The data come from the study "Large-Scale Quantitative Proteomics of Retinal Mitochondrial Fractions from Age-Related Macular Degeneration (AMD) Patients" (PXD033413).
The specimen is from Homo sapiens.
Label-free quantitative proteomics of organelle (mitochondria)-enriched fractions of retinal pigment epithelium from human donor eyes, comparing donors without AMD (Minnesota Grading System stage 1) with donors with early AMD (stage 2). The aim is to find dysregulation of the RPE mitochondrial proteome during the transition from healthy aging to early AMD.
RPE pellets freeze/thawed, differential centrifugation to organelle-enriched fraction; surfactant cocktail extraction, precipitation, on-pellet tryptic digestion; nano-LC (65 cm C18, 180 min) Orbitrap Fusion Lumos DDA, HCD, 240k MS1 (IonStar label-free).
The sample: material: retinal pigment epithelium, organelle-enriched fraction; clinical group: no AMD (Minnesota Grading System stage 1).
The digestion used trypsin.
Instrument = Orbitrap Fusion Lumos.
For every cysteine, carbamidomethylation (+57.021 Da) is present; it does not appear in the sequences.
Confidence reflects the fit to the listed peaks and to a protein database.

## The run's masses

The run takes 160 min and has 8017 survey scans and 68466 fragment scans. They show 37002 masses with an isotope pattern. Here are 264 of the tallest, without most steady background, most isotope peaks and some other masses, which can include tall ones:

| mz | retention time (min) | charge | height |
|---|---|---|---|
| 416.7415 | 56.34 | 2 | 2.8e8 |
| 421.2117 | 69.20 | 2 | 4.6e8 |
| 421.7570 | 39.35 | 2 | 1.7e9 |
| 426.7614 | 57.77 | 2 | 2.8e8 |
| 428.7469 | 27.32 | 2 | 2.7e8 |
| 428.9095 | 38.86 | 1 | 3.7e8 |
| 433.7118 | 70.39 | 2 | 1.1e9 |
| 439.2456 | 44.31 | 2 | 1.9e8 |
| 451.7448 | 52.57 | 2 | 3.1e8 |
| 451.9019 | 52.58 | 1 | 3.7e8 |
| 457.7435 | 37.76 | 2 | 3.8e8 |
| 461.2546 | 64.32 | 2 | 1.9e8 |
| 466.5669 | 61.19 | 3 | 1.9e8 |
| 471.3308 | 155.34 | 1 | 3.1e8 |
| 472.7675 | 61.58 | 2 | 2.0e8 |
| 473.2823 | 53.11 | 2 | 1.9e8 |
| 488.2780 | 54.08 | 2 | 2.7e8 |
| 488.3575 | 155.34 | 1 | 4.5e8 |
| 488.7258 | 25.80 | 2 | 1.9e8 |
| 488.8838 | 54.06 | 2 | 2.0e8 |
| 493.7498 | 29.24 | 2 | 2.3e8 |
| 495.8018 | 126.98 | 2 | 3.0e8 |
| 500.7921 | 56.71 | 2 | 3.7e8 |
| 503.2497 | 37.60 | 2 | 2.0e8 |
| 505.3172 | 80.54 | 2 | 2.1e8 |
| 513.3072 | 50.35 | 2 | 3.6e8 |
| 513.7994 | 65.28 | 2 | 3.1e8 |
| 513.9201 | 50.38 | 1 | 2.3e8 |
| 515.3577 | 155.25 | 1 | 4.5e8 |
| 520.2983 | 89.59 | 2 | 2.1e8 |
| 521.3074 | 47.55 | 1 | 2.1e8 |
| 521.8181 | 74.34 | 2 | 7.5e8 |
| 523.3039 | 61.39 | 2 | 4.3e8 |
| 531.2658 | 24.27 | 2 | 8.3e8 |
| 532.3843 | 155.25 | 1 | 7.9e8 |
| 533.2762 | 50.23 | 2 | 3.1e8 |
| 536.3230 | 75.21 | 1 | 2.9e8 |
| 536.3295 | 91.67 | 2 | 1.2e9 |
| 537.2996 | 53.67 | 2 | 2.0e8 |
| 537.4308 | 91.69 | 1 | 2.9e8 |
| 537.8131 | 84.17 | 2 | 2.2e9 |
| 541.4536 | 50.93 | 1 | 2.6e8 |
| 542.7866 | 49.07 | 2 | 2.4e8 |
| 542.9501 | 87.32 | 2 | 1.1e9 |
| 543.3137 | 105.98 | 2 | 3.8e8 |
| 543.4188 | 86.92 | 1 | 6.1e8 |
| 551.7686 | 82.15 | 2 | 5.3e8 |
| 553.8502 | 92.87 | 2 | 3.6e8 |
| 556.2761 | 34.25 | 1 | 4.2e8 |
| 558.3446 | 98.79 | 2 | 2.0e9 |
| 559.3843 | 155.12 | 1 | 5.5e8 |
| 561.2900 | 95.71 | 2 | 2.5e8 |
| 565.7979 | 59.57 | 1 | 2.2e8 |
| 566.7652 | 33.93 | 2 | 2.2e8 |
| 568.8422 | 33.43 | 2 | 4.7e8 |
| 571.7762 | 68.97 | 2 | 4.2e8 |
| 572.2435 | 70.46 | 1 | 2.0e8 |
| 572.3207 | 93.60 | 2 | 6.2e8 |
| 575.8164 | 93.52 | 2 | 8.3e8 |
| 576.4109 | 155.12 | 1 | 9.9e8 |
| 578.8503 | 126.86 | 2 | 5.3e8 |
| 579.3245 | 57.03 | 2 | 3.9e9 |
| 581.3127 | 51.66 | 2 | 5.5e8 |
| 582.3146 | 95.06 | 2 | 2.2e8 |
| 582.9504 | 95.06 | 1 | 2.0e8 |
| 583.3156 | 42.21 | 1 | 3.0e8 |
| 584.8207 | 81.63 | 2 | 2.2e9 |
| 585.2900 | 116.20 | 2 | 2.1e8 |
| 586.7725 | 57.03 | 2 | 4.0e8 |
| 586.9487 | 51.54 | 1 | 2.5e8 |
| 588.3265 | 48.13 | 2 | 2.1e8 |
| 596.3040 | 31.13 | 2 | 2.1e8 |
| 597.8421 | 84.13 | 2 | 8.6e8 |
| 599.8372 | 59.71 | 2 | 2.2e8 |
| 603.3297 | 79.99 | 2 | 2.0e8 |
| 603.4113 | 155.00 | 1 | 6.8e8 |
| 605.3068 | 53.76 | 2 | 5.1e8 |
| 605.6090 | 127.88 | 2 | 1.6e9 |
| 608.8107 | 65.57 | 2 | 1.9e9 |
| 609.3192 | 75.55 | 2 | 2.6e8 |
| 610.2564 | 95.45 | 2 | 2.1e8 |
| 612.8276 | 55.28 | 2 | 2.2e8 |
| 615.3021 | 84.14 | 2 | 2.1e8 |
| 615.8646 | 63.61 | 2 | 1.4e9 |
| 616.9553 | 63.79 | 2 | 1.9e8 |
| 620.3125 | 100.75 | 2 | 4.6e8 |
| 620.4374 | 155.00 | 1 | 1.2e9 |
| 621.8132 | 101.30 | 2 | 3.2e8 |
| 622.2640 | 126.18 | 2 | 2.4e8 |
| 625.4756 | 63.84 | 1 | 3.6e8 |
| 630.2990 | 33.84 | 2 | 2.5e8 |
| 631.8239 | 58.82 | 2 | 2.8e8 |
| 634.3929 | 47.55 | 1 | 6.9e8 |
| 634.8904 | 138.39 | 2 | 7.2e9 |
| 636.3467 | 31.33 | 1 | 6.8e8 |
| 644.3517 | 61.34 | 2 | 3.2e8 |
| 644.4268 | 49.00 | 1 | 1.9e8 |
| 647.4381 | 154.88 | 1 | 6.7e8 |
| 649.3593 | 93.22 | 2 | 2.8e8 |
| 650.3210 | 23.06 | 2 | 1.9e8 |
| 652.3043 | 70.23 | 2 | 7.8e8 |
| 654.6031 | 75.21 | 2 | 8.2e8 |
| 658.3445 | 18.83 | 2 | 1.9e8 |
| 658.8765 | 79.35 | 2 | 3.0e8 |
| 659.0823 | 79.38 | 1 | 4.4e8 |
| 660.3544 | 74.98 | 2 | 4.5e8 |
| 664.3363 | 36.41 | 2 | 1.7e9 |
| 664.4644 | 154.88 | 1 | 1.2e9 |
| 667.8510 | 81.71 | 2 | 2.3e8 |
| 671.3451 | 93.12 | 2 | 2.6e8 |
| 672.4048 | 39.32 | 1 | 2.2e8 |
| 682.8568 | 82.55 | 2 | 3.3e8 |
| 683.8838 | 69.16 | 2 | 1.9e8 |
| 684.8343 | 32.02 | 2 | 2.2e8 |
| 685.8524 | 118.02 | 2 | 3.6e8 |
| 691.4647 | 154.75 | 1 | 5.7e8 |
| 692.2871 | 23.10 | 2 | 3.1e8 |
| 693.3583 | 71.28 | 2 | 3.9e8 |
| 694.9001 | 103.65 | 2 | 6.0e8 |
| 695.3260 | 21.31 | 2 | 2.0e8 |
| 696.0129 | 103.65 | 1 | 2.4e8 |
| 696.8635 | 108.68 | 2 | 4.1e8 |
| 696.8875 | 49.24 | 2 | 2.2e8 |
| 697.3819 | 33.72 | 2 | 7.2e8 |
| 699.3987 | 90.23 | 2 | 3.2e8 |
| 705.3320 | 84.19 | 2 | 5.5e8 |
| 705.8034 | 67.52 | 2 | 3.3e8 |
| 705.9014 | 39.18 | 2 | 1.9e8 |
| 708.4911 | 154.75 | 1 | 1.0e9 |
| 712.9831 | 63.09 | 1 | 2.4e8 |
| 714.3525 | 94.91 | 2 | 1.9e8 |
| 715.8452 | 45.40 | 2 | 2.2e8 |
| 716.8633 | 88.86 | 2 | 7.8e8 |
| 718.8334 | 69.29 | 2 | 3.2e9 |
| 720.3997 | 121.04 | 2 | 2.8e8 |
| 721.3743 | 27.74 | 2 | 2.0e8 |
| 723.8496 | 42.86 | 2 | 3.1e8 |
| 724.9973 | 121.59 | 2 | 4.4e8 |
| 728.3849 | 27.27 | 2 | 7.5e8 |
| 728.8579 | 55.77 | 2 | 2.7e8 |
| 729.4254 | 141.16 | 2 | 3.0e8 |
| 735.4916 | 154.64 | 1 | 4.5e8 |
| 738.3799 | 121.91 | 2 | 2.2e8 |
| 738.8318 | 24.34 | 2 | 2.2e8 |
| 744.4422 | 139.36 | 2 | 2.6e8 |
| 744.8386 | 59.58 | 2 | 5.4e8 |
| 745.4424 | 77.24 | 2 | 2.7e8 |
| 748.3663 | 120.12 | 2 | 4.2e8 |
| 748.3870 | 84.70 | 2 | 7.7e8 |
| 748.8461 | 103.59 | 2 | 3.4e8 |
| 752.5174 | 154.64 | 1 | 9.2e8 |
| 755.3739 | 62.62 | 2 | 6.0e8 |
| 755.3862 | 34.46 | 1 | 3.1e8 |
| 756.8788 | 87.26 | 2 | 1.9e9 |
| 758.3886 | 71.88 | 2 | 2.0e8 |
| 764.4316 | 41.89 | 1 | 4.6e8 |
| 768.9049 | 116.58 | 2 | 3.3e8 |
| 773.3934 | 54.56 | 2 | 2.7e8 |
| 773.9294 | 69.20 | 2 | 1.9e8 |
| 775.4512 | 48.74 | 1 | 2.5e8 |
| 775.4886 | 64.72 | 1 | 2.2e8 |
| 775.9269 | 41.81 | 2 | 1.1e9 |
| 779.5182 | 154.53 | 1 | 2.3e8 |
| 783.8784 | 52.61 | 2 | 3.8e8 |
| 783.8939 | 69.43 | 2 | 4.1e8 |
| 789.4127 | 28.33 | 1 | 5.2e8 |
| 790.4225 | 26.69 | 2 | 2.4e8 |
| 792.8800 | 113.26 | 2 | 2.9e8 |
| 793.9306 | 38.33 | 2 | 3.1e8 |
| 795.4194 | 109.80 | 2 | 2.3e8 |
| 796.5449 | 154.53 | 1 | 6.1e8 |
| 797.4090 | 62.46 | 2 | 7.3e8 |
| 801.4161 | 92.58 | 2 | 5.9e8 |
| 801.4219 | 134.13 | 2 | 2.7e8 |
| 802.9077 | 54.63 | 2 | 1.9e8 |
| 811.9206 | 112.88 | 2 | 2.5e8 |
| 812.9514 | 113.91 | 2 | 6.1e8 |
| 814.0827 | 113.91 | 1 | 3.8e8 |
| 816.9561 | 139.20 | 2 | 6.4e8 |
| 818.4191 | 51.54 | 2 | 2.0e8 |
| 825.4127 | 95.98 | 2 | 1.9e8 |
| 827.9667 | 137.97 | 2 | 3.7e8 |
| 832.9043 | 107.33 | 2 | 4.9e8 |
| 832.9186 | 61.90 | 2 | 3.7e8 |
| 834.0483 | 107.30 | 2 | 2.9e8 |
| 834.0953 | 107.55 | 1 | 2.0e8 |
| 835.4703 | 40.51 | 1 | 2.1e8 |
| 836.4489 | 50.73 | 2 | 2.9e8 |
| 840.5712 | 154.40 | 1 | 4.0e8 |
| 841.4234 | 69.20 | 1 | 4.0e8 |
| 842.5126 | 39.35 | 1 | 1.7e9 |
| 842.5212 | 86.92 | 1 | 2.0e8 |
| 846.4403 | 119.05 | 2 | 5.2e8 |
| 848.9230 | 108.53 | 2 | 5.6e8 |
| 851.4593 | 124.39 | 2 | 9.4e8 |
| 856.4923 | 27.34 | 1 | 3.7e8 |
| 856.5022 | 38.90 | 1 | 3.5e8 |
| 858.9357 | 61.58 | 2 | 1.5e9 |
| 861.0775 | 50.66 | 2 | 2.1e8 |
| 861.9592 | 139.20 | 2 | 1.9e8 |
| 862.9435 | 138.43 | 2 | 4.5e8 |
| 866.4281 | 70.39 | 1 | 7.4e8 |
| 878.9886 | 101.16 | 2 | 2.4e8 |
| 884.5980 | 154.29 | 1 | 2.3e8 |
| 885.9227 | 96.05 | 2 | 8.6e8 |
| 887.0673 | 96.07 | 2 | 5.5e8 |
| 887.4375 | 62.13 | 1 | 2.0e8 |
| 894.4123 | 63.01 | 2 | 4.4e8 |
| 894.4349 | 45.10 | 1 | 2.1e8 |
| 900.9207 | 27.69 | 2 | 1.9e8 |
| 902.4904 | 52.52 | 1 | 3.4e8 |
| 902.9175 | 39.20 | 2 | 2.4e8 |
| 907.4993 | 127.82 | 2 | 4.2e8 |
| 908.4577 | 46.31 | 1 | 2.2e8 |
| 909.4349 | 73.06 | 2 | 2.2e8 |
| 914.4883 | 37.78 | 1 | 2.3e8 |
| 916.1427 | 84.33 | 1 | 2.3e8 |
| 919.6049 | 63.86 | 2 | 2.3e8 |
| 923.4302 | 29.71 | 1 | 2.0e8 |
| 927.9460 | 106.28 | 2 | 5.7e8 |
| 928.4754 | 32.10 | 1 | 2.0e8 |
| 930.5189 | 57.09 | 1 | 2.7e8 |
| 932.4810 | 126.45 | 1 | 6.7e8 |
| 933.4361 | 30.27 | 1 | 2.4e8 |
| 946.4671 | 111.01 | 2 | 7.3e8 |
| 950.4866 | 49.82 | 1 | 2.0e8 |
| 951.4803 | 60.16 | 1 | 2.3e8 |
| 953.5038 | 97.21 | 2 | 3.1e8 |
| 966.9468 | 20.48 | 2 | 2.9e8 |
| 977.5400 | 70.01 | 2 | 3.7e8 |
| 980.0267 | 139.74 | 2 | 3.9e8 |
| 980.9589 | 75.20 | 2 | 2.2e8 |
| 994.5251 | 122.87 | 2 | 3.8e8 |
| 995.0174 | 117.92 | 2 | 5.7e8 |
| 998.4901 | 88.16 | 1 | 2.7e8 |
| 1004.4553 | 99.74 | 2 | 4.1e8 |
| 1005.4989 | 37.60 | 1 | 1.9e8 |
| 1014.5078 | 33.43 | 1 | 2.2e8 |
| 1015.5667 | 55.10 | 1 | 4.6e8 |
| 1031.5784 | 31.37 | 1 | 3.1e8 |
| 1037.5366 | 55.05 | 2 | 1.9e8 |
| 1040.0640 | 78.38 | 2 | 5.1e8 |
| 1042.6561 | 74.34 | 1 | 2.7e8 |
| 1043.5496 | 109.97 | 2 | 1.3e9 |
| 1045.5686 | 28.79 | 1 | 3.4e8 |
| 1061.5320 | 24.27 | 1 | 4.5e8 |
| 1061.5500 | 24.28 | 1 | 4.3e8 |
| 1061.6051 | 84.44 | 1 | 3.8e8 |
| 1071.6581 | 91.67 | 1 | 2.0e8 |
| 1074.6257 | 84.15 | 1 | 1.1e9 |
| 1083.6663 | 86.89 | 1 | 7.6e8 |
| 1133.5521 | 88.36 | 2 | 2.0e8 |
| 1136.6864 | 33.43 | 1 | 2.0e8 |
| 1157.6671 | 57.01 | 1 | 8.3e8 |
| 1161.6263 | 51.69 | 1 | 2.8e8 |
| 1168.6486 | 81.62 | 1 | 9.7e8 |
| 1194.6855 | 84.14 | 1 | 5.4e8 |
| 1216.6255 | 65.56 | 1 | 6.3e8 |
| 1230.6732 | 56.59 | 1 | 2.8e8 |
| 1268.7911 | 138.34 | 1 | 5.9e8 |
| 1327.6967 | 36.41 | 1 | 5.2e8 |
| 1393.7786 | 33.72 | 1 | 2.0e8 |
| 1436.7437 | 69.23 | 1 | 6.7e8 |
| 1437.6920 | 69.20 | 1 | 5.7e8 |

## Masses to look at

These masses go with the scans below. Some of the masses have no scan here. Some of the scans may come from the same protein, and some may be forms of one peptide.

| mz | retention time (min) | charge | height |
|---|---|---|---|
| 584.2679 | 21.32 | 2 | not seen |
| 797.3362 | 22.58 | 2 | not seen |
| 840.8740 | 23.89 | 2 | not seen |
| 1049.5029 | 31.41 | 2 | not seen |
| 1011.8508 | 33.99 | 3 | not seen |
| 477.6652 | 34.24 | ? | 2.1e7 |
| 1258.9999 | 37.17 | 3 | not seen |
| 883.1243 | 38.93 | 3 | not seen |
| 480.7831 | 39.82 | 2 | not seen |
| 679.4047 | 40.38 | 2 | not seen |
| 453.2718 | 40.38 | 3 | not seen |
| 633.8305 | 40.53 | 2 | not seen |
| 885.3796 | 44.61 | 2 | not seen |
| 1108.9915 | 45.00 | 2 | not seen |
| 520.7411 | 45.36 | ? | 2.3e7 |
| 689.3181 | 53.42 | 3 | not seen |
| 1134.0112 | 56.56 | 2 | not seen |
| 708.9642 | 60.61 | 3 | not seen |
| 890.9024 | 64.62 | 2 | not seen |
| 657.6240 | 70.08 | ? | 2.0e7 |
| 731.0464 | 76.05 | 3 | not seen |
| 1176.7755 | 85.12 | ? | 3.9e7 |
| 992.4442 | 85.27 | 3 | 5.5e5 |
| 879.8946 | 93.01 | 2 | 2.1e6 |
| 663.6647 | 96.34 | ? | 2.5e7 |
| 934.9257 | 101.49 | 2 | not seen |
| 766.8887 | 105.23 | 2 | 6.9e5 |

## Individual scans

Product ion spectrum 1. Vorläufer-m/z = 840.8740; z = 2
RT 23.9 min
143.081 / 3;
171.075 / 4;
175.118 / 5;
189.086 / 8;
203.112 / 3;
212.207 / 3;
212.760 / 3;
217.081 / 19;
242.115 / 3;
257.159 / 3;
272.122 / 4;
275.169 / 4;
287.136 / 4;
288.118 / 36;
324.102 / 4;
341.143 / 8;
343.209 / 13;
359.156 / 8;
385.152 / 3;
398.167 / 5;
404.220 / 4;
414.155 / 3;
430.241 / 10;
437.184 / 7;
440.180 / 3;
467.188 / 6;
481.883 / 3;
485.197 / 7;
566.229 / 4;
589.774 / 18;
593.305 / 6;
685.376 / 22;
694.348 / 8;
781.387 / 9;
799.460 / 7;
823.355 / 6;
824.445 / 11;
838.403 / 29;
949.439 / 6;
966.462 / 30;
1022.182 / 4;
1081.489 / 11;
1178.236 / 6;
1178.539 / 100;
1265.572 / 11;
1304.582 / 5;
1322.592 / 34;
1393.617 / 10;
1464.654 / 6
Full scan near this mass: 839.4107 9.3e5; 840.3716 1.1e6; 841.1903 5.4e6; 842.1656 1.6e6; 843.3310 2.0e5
Candidate: SEAAGSPDQGSTYSPAR (99%)
Source protein: Chloride channel CLIC-like protein 1 (CLCC1, Q96S66)
Matched peaks:
143.081	internal AA
175.118	y1
189.086	a2
217.081	b2
242.115	internal GSP
272.122	internal EAA
287.136	internal AAGS
288.118	b3
341.143	b4-H2O
343.209	y3
359.156	b4
398.167	b5-H2O
430.241	y4
485.197	b6-H2O
589.774	y11 2+
593.305	y5
694.348	y6
781.387	y7
838.403	y8
949.439	y9-NH3
966.462	y9
1081.489	y10
1178.539	y11
1265.572	y12
1304.582	y13-H2O
1322.592	y13
1393.617	y14
1464.654	y15

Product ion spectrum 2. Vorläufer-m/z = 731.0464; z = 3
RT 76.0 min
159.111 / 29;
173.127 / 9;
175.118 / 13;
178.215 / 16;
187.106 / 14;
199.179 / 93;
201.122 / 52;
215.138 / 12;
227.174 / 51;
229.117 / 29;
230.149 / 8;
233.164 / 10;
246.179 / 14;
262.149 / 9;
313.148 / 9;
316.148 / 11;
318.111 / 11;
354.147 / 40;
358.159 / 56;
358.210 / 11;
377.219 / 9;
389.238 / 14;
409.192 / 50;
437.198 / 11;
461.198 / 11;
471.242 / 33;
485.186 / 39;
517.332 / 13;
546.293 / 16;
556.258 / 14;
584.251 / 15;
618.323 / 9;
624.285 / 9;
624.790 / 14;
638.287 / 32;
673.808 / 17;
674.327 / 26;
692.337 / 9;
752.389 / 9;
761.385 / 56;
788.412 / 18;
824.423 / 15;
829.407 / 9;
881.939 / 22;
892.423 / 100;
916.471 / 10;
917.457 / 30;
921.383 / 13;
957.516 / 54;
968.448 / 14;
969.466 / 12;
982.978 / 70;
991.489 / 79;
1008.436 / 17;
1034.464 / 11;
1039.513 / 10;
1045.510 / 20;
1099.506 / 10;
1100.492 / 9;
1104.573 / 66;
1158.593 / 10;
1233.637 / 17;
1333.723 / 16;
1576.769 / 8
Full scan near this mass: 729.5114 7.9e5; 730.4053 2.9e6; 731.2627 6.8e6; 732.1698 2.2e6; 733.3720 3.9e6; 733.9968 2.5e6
Candidate: ILMADADGATKFPDVEKLEK (99%)
Source protein: Dolichyl-phosphate beta-glucosyltransferase (ALG5, Q9Y673)
Matched peaks:
199.179	a2
227.174	b2
318.111	internal MAD
358.210	b3
389.238	y3
517.332	y4
824.423	y15 2+
881.939	y16 2+
917.457	y17 2+
957.516	y8
982.978	y18 2+
1039.513	y19 2+
1104.573	y9
1333.723	y11

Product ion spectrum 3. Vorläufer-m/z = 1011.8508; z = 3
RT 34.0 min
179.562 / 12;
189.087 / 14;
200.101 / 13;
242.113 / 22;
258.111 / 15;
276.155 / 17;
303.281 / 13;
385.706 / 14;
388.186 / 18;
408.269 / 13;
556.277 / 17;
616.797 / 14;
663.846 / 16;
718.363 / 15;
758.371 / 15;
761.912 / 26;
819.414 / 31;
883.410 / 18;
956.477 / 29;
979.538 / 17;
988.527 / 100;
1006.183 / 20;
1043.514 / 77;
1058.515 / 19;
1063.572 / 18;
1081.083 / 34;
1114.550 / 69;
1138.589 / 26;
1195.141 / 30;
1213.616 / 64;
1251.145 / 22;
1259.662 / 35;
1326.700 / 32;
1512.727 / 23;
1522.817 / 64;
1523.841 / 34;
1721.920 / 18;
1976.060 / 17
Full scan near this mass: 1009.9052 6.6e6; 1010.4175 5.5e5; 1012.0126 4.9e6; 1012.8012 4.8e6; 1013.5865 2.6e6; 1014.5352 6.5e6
Candidate: STAQQELDGKPASPTPVIVASHTANKEEK (99%)
Source protein: Coatomer subunit beta' (COPB2, P35606)
Matched peaks:
189.087	b2
200.101	internal AQ
242.113	b3-H2O
258.111	internal QE
276.155	y2
388.186	b4
663.846	y12 2+
718.363	y6
758.371	b7
761.912	y14 2+
819.414	y7
956.477	y8
979.538	y19-H2O 2+
988.527	y19 2+
1006.183	p-NH3 3+
1043.514	y9
1058.515	b10
1081.083	y21 2+
1114.550	y10
1138.589	y22 2+
1195.141	y23 2+
1213.616	y11
1251.145	b25 2+
1259.662	y24 2+
1326.700	y12
1522.817	y14
1976.060	y19

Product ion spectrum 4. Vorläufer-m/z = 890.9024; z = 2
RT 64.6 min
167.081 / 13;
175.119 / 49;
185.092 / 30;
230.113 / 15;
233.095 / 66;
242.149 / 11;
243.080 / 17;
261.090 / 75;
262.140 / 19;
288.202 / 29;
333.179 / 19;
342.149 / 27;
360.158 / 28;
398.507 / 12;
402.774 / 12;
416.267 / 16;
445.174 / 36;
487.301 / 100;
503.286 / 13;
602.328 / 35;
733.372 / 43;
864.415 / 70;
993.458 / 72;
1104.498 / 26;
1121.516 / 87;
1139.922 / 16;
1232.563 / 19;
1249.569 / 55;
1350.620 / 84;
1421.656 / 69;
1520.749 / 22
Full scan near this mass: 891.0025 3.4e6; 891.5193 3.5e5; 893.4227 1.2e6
Candidate: EMVATQQEMMDAQLR (99%)
Source protein: NADH dehydrogenase [ubiquinone] 1 beta subcomplex subunit 7 (NDUFB7, P17568)
Matched peaks:
175.119	y1
230.113	internal TQ
233.095	a2
242.149	internal QL
243.080	b2-H2O
261.090	b2
288.202	y2
342.149	b3-H2O
360.158	b3
416.267	y3
487.301	y4
602.328	y5
733.372	y6
864.415	y7
993.458	y8
1104.498	y9-NH3
1121.516	y9
1232.563	y10-NH3
1249.569	y10
1350.620	y11
1421.656	y12
1520.749	y13

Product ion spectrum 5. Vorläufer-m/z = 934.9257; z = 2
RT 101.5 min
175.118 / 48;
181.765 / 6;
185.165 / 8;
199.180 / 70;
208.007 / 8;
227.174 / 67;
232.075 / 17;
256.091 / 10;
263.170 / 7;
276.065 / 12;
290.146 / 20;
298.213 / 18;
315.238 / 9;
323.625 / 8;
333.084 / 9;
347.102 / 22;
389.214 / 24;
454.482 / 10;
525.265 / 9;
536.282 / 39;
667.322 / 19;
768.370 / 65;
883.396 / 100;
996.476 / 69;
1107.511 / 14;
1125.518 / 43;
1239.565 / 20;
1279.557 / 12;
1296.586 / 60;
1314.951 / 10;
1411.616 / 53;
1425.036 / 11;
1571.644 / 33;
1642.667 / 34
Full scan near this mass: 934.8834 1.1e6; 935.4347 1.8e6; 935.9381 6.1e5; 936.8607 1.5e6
Candidate: LLACDGNEIDTMFVDR (99%)
Source protein: Phosphatidylserine lipase ABHD16A (ABHD16A, O95870)
Matched peaks:
175.118	y1
199.180	a2
227.174	b2
232.075	internal AC
276.065	internal CD
290.146	y2
298.213	b3
333.084	internal CDG
347.102	internal ACD
389.214	y3
536.282	y4
667.322	y5
768.370	y6
883.396	y7
996.476	y8
1107.511	y9-H2O
1125.518	y9
1239.565	y10
1279.557	y11-NH3
1296.586	y11
1411.616	y12
1571.644	y13
1642.667	y14

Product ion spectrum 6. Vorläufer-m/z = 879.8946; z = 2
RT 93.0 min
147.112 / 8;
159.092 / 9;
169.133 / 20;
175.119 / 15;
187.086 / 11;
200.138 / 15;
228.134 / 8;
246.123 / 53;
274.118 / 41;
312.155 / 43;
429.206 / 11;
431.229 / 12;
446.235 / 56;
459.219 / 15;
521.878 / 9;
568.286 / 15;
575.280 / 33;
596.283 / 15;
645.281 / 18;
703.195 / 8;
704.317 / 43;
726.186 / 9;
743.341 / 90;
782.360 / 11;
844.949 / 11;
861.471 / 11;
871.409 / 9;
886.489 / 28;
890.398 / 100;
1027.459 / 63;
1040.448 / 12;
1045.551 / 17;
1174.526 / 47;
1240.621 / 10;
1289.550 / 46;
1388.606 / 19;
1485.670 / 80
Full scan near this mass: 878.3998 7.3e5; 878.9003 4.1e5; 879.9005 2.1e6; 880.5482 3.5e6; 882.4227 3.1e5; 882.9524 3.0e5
Candidate: SWPVDFHWEEPSSR (99%)
Source protein: Phosphatidylserine lipase ABHD16A (ABHD16A, O95870)
Matched peaks:
159.092	imm W
175.119	y1
246.123	a2
274.118	b2
312.155	internal PVD
429.206	y4-NH3
446.235	y4
459.219	internal PVDF
575.280	y5
596.283	internal PVDFH
645.281	y10 2+
704.317	y6
743.341	y12 2+
782.360	internal PVDFHW
890.398	y7
1027.459	y8
1174.526	y9
1289.550	y10
1388.606	y11
1485.670	y12

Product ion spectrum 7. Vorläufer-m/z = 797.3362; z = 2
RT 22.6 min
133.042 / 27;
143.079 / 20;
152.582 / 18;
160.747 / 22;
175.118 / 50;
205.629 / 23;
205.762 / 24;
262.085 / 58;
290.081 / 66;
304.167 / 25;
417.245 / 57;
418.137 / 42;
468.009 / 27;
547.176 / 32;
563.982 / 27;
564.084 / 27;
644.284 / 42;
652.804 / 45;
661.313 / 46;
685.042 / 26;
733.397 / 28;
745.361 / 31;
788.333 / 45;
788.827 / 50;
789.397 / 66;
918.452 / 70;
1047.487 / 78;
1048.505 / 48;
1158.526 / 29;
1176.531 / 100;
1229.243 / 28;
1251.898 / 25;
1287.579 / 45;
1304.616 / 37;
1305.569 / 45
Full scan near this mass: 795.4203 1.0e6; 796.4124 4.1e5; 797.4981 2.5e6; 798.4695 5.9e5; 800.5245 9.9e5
Candidate: CEQEEEKEDLER (99%)
Source protein: Rab3 GTPase-activating protein catalytic subunit (RAB3GAP1, Q15042)
Matched peaks:
133.042	a1
175.118	y1
262.085	a2
290.081	b2
304.167	y2
417.245	y3
418.137	b3
547.176	b4
644.284	y5-NH3
652.804	y10 2+
661.313	y5
788.333	p-H2O 2+
788.827	p-NH3 2+
789.397	y6
918.452	y7
1047.487	y8
1158.526	y9-H2O
1176.531	y9
1287.579	y10-NH3
1304.616	y10

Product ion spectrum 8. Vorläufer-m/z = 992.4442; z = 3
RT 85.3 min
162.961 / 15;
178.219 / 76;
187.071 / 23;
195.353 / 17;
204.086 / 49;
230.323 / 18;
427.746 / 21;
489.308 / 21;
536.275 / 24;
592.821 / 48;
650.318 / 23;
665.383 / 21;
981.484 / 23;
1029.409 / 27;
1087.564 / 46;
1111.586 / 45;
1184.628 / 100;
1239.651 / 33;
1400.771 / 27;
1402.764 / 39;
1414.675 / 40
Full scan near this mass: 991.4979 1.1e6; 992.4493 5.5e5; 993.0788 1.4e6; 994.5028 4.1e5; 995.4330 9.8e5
Candidate: VAAM(+15.99)REAGTALPDQYQEDASDMKDMSK picked at isotope +1 (55%) or something unlisted (45%)
Source protein: Suppressor of IKBKE 1 (SIKE1, Q9BRV8), if the peptide is right
Matched peaks:
650.318	b13 2+
1087.564	b11
1184.628	b12

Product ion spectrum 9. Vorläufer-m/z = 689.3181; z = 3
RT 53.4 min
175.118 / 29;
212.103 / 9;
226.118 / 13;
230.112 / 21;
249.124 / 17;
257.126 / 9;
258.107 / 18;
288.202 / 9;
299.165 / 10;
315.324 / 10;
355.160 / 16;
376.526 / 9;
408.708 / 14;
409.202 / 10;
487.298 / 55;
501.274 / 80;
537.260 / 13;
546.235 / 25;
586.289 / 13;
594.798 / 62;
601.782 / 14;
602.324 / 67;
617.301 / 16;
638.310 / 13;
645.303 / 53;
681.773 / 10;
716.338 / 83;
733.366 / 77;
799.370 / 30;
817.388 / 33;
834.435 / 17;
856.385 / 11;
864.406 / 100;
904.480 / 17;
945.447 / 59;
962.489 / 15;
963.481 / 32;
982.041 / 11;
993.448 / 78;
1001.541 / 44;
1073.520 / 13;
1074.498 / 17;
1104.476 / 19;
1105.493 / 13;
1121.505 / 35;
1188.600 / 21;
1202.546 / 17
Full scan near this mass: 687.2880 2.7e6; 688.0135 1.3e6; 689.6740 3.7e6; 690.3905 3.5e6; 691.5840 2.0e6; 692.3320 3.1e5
Relative to scan 4, the neutral mass is about 285.14 Da heavier. Recurring here: that scan's y1, y2, y4, y5, y6, y7, y8 and y9. Moved by the same mass: that scan's b2 to 546.235 (b4 here), b3 to 645.303 (b5 here).
Candidate: EREMVATQQEMMDAQLR (99%)
Source protein: NADH dehydrogenase [ubiquinone] 1 beta subcomplex subunit 7 (NDUFB7, P17568)
Matched peaks:
175.118	y1
212.103	internal TQ-H2O
230.112	internal TQ
257.126	internal QQ
258.107	internal QE
288.202	y2
409.202	b7 2+
487.298	y4
537.260	b9 2+
546.235	b4
601.782	b10 2+
602.324	y5
645.303	b5
716.338	b6
733.366	y6
799.370	b7-H2O
817.388	b7
864.406	y7
945.447	b8
993.448	y8
1104.476	y9-NH3
1121.505	y9
1202.546	b10

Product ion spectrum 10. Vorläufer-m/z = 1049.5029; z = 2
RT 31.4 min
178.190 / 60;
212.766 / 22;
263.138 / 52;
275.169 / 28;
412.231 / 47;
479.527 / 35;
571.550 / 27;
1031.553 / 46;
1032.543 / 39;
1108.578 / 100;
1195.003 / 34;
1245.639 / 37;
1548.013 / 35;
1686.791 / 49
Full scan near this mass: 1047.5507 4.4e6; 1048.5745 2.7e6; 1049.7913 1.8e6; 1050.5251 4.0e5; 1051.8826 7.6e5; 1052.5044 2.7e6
Candidate: YVISETCHPLEGNSVHQK (90%)
Source protein: Isoform 3 of Microtubule-associated protein 4 (MAP4, P27816-3)
Matched peaks:
263.138	b2
275.169	y2
412.231	y3
1108.578	y10
1245.639	y11
1686.791	b15

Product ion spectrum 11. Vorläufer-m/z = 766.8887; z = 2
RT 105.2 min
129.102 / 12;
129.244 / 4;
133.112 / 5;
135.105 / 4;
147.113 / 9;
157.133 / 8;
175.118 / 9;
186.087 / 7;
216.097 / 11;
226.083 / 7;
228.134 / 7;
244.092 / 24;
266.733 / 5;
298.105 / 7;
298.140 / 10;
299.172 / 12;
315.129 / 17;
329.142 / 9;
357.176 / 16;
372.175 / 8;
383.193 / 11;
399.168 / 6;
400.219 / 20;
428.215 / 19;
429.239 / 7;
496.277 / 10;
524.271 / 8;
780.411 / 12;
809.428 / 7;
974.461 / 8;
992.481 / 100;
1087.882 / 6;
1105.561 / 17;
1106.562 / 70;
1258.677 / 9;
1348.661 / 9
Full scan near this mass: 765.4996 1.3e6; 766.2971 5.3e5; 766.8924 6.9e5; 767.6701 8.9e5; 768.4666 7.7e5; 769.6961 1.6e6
Candidate: LANELPDWFQTAK (99%)
Source protein: Tight junction protein 2 (TJP2, Q9UDY2)
Matched peaks:
129.102	y1-H2O
147.113	y1
157.133	a2
186.087	internal AN
216.097	internal NE-CO
226.083	internal NE-H2O
244.092	internal NE
299.172	b3
315.129	internal ANE
357.176	internal NEL
399.168	internal PDW
400.219	a4
428.215	b4
429.239	y4-H2O
524.271	b5-NH3
780.411	y6
974.461	y8-H2O
992.481	y8
1105.561	y9
1348.661	y11

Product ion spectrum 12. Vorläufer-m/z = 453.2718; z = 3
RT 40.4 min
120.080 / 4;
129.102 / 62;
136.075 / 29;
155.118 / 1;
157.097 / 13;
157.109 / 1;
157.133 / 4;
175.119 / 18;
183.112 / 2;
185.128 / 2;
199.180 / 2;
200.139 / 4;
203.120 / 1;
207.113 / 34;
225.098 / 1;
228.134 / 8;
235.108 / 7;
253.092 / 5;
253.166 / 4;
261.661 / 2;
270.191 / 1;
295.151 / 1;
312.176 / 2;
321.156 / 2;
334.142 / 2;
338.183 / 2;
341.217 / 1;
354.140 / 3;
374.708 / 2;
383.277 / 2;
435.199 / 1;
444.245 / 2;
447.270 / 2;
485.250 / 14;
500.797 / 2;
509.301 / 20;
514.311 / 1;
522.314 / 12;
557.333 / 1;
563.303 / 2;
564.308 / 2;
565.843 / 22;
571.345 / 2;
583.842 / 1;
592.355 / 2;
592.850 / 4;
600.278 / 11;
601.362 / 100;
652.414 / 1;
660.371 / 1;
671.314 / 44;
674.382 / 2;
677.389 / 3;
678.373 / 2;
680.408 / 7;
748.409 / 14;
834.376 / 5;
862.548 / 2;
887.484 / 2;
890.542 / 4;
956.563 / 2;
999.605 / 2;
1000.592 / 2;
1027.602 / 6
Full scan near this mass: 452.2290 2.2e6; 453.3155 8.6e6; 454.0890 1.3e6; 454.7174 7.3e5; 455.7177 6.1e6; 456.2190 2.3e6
Candidate: GVALLRPEPLHR (99%)
Source protein: Phosphatidylserine lipase ABHD16A (ABHD16A, O95870)
Matched peaks:
129.102	a2
157.097	b2
157.109	y1-H2O
157.133	internal AL-CO
175.119	y1
185.128	internal AL
200.139	a3
228.134	b3
261.661	y4 2+
270.191	internal LR
295.151	y2-NH3
312.176	y2
341.217	b4
374.708	y6 2+
383.277	internal LLR
444.245	y7-NH3 2+
447.270	p-H2O 3+
509.301	y8 2+
522.314	y4
557.333	y9-NH3 2+
565.843	y9 2+
583.842	b11-NH3 2+
592.355	b11 2+
592.850	y10-NH3 2+
601.362	y10 2+
748.409	y6
887.484	y7-NH3
Probably co-isolated: AYADFYR/2 at m/z 453.21, with b2 235.108, y2 338.183, y3 485.250, y4 600.278, y5 671.314, y6 834.376

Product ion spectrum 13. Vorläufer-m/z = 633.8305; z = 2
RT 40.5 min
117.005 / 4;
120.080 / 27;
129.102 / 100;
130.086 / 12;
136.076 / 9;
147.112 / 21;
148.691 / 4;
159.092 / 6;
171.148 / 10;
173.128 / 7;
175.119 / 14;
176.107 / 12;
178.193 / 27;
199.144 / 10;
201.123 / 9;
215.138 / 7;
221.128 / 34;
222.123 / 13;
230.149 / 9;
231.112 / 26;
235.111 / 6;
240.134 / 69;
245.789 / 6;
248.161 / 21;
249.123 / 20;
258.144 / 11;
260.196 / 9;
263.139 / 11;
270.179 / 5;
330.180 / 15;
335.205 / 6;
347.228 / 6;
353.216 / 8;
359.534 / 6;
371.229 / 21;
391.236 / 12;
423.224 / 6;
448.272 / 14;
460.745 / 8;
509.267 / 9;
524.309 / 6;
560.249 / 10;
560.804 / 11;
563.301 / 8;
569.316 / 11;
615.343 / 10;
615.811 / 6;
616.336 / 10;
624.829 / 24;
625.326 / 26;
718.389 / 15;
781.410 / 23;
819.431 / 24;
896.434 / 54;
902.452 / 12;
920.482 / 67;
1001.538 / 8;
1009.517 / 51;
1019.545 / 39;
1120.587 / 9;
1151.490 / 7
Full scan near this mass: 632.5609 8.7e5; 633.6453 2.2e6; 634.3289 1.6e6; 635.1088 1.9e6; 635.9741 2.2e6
Candidate: EKIDFADTVTK (99%)
Source protein: Unconventional myosin-Ie (MYO1E, Q12965)
Matched peaks:
120.080	imm F
129.102	y1-H2O
130.086	y1-NH3
147.112	y1
173.128	internal TV-CO
201.123	internal TV
230.149	a2
240.134	b2-H2O
248.161	y2
258.144	b2
347.228	y3
353.216	b3-H2O
371.229	b3
448.272	y4
563.301	y5
569.316	y10 2+
624.829	p-H2O 2+
625.326	p-H2O 2+ isotope
781.410	y7
896.434	y8
1009.517	y9
1120.587	y10-NH3

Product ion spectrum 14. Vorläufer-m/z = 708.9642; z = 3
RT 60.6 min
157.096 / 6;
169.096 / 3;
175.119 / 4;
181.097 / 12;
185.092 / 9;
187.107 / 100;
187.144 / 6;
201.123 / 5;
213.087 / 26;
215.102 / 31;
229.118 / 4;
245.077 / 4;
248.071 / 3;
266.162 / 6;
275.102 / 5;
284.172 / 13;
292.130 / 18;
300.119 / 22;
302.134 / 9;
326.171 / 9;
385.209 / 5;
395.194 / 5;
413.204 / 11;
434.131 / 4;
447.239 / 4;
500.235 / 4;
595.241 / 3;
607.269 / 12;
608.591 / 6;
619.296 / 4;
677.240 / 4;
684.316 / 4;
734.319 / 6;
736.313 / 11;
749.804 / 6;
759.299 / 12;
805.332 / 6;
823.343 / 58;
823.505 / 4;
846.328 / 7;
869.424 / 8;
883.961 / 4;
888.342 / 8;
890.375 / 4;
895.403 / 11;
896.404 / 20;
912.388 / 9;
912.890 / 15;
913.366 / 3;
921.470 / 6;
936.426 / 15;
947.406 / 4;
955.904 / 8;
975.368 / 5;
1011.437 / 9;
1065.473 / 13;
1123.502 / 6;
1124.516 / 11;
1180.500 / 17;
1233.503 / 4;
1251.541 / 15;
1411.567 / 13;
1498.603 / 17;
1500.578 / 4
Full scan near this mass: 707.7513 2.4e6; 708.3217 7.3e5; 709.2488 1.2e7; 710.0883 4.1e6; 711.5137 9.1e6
Candidate: DVSPDLSCADEISECYHK (99%)
Source protein: Chloride channel CLIC-like protein 1 (CLCC1, Q96S66)
Matched peaks:
157.096	internal SP-CO
185.092	internal SP
187.107	a2
201.123	internal LS
213.087	internal PD
215.102	b2
229.118	internal DL
245.077	internal DE
248.071	internal SC
266.162	y2-H2O
284.172	y2
300.119	internal SPD
302.134	b3
326.171	internal PDL
413.204	internal SPDL
447.239	y3
607.269	y4
608.591	y15 3+
736.313	y5
749.804	y12 2+
805.332	y6-H2O
823.343	y6
912.388	y15 2+
912.890	y15 2+ isotope
936.426	y7
955.904	y16 2+
1065.473	y8
1180.500	y9
1251.541	y10
1411.567	y11
1498.603	y12

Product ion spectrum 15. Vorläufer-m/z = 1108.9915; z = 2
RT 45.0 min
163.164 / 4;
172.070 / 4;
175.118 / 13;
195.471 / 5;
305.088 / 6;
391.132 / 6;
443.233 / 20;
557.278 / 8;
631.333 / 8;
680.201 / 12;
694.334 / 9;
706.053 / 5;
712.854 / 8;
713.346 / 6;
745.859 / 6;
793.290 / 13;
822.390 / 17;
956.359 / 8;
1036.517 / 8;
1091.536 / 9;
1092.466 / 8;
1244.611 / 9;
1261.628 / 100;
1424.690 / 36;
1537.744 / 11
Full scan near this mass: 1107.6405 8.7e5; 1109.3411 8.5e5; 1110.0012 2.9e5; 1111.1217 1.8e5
Candidate: DMGSCEIYPQTIQHNPNGR (99%)
Source protein: Coatomer subunit beta' (COPB2, P35606)
Matched peaks:
172.070	internal NG
175.118	y1
305.088	internal GSC
391.132	b4
443.233	y4
557.278	y5
631.333	y11 2+
680.201	b6
694.334	y6
712.854	y12 2+
793.290	b7
822.390	y7
956.359	b8
1036.517	y9
1244.611	y11-NH3
1261.628	y11
1424.690	y12

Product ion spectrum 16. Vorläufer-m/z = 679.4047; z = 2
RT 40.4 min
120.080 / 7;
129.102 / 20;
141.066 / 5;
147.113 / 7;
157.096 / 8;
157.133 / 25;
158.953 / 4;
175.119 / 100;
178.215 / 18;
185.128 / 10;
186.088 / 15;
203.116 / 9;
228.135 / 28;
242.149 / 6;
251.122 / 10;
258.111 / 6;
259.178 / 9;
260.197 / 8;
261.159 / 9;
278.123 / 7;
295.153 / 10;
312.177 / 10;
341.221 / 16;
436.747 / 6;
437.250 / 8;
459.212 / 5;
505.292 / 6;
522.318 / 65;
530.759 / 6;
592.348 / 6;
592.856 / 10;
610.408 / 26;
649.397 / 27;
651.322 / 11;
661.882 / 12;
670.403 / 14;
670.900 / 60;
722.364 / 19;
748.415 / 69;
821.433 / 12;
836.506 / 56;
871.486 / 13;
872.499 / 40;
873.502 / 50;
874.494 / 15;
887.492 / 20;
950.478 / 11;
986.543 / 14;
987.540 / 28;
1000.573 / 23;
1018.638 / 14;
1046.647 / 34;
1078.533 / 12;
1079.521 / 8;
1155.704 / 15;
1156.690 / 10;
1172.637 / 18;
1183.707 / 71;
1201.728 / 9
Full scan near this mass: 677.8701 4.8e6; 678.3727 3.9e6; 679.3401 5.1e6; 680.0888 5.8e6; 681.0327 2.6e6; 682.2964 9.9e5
The same neutral mass as scan 12, in a different charge state and at about the same time. The peaks in common include scan 12's b2, b3, b4, b11 2+, y1, y2, y4 and y6.
Candidate: GVALLRPEPLHR (99%)
Source protein: Phosphatidylserine lipase ABHD16A (ABHD16A, O95870)
Matched peaks:
129.102	a2
157.096	b2
157.133	internal AL-CO
175.119	y1
185.128	internal AL
228.135	b3
295.153	y2-NH3
312.177	y2
341.221	b4
505.292	y4-NH3
522.318	y4
592.348	b11 2+
592.856	y10-NH3 2+
610.408	b6
670.403	p-H2O 2+
670.900	p-NH3 2+
748.415	y6
836.506	b8
887.492	y7-NH3
1000.573	y8-NH3
1046.647	b10
1155.704	a11
1183.707	b11
1201.728	y10

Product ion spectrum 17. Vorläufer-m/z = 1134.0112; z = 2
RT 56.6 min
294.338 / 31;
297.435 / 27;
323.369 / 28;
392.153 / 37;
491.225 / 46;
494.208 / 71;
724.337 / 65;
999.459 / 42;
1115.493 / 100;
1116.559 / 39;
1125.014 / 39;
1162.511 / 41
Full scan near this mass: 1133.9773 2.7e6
Candidate: TEAGFSGIQDVYSSTPNHDNK (60%) or something unlisted (40%)
Source protein: Mannosyl-oligosaccharide 1,2-alpha-mannosidase IC (MAN1C1, Q9NR34), if the peptide is right
Matched peaks:
724.337	y6
999.459	y9
1125.014	p-H2O 2+
1162.511	y10

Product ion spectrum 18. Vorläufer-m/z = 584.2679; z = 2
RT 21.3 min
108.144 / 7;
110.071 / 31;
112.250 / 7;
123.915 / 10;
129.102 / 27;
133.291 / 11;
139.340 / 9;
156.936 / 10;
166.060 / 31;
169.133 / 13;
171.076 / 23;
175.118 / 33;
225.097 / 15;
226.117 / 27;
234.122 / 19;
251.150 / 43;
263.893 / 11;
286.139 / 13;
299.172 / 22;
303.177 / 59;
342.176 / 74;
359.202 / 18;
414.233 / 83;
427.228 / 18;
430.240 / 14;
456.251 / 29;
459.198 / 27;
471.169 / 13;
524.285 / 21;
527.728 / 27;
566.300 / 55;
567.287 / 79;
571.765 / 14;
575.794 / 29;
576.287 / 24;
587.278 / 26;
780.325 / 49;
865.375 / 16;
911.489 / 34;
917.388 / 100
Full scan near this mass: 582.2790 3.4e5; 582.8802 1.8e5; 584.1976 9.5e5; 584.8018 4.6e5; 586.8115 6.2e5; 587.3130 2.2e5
Candidate: IHHSGSMDQR (99%)
Source protein: 1-phosphatidylinositol 4,5-bisphosphate phosphodiesterase delta-1 (PLCD1, P51178)
Matched peaks:
110.071	imm H
175.118	y1
251.150	b2
303.177	y2
459.198	y8 2+
527.728	y9 2+
780.325	y7
917.388	y8

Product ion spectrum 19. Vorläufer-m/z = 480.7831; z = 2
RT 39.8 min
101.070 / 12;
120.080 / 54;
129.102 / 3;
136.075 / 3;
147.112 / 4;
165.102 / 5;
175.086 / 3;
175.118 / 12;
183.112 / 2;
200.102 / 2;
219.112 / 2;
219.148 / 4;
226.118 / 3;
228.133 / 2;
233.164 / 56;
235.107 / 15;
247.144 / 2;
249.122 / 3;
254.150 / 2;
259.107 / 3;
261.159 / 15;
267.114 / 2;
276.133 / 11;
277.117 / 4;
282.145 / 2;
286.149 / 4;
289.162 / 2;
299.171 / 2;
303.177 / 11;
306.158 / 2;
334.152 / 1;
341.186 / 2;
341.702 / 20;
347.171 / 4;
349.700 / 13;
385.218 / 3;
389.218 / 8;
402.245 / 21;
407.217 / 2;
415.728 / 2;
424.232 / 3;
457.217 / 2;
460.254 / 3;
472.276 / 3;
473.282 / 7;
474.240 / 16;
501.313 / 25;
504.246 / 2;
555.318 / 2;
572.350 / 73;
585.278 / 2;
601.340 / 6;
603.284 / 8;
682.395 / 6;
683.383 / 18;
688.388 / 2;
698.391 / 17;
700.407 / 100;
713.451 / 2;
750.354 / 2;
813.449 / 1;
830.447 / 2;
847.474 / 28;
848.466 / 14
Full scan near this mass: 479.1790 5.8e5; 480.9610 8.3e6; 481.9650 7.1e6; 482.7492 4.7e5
Candidate: IFQAVVQR (99%)
Source protein: Long-chain fatty acid transport protein 1 (SLC27A1, Q6PCB7)
Matched peaks:
101.070	imm Q
120.080	imm F
175.118	y1
200.102	internal QA
228.133	internal VQ
233.164	a2
261.159	b2
276.133	internal FQ
286.149	y2-NH3
299.171	internal QAV
303.177	y2
347.171	internal FQA
385.218	y3-NH3
389.218	b3
402.245	y3
415.728	y7-NH3 2+
460.254	b4
501.313	y4
555.318	y5-NH3
572.350	y5
683.383	y6-NH3
700.407	y6
830.447	y7-NH3
847.474	y7

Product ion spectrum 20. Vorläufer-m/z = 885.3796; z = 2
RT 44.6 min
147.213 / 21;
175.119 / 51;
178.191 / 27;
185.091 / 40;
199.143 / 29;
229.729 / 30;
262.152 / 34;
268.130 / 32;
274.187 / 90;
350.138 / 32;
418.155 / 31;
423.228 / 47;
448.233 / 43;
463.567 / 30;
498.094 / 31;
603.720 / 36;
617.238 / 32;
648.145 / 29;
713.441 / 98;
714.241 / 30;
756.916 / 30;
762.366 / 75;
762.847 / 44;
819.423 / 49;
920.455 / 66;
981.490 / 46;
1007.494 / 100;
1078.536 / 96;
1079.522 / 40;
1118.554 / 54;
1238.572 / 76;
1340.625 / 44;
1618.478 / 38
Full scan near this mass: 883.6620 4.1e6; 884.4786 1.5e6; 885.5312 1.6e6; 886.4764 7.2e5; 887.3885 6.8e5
Candidate: MDPSTCASTGSVQWSR (99%)
Source protein: Disintegrin and metalloproteinase domain-containing protein 10 (ADAM10, O14672)
Matched peaks:
175.119	y1
262.152	y2
448.233	y3
762.366	y14 2+
819.423	y7
920.455	y8
1007.494	y9
1078.536	y10
1238.572	y11

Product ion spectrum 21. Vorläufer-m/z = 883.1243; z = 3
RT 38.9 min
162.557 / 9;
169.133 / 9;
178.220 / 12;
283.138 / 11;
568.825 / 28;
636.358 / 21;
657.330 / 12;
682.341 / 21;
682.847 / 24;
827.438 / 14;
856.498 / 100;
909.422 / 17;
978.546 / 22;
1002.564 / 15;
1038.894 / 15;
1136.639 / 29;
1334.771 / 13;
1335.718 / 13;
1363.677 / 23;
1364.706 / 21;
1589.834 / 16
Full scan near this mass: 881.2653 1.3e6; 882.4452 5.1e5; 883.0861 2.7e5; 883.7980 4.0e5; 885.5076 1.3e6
Compared with scan 3, the neutral mass is about 386.18 Da lighter. Shifted by that mass, divided by the ion's charge: that scan's y9 to 657.330 (y6 here), y11 to 827.438 (y8 here), y14 to 1136.639 (y11 here), y14 2+ to 568.825 (y11 2+ here).
Candidate: STAQQELDGKPASPTPVIVASHTANK (60%) or something unlisted (40%)
Source protein: Coatomer subunit beta' (COPB2, P35606), if the peptide is right
Matched peaks:
568.825	y11 2+
657.330	y6
827.438	y8
1136.639	y11

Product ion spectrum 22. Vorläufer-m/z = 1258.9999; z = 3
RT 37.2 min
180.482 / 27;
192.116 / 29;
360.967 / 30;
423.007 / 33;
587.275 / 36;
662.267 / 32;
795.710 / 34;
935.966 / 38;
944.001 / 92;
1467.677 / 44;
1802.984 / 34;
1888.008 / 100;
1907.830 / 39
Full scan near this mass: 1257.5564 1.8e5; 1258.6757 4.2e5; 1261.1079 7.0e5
Candidate: AVYLLSAGQDVQGTSVIANLPFLM(+15.99)RQNPTETLRR (60%) or something unlisted (40%)
Source protein: Serine/threonine-protein phosphatase 4 regulatory subunit 4 (PPP4R4, Q6NUP7), if the peptide is right
Matched peaks:
1802.984	y32 2+
1888.008	b19

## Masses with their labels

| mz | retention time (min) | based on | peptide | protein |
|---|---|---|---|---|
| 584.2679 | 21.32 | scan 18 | IHHSGSMDQR | PLCD1 |
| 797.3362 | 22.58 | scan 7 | CEQEEEKEDLER | RAB3GAP1 |
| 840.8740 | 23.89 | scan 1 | SEAAGSPDQGSTYSPAR | CLCC1 |
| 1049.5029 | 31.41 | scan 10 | YVISETCHPLEGNSVHQK | MAP4 |
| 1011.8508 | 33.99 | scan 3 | STAQQELDGKPASPTPVIVASHTANKEEK | COPB2 |
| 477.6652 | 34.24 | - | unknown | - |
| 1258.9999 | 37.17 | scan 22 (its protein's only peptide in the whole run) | AVYLLSAGQDVQGTSVIANLPFLM(+15.99)RQNPTETLRR (uncertain) | PPP4R4, if the peptide is right (rests on one peptide) |
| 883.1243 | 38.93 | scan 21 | STAQQELDGKPASPTPVIVASHTANK (uncertain) | COPB2, if the peptide is right |
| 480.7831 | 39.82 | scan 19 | IFQAVVQR | SLC27A1 |
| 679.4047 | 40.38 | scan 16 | GVALLRPEPLHR | ABHD16A |
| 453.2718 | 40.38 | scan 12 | GVALLRPEPLHR | ABHD16A |
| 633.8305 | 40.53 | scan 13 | EKIDFADTVTK | MYO1E |
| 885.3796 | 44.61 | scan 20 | MDPSTCASTGSVQWSR | ADAM10 |
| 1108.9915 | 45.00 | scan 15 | DMGSCEIYPQTIQHNPNGR | COPB2 |
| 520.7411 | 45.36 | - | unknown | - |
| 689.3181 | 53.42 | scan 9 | EREMVATQQEMMDAQLR | NDUFB7 |
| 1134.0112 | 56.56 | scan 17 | TEAGFSGIQDVYSSTPNHDNK (uncertain) | MAN1C1, if the peptide is right |
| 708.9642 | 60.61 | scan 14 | DVSPDLSCADEISECYHK | CLCC1 |
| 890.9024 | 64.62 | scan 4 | EMVATQQEMMDAQLR | NDUFB7 |
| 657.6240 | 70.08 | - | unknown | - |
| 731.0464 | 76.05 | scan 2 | ILMADADGATKFPDVEKLEK | ALG5 |
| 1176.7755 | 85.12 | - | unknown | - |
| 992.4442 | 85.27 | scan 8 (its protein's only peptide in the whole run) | VAAM(+15.99)REAGTALPDQYQEDASDMKDMSK picked at isotope +1 (uncertain) | SIKE1, if the peptide is right (rests on one peptide) |
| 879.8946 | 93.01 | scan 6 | SWPVDFHWEEPSSR | ABHD16A |
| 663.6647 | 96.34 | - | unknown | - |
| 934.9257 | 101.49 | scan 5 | LLACDGNEIDTMFVDR | ABHD16A |
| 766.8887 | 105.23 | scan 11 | LANELPDWFQTAK | TJP2 |

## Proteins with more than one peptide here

- Scans 1 and 14: 2 peptides of Chloride channel CLIC-like protein 1 (CLCC1, Q96S66). These scans cover residues 53-70 and 519-535 of its 551 residues.
- Scans 3 and 15: 2 peptides of Coatomer subunit beta' (COPB2, P35606). These scans cover residues 347-365 and 847-875 of its 906 residues. Scan 21 may belong here too.
- Scans 4 and 9: 2 peptides of NADH dehydrogenase [ubiquinone] 1 beta subcomplex subunit 7 (NDUFB7, P17568). These scans cover residues 36-52 of its 137 residues.
- Scans 5, 6, 12 and 16: 3 peptides of Phosphatidylserine lipase ABHD16A (ABHD16A, O95870). These scans cover residues 155-168, 179-190 and 255-270 of its 558 residues.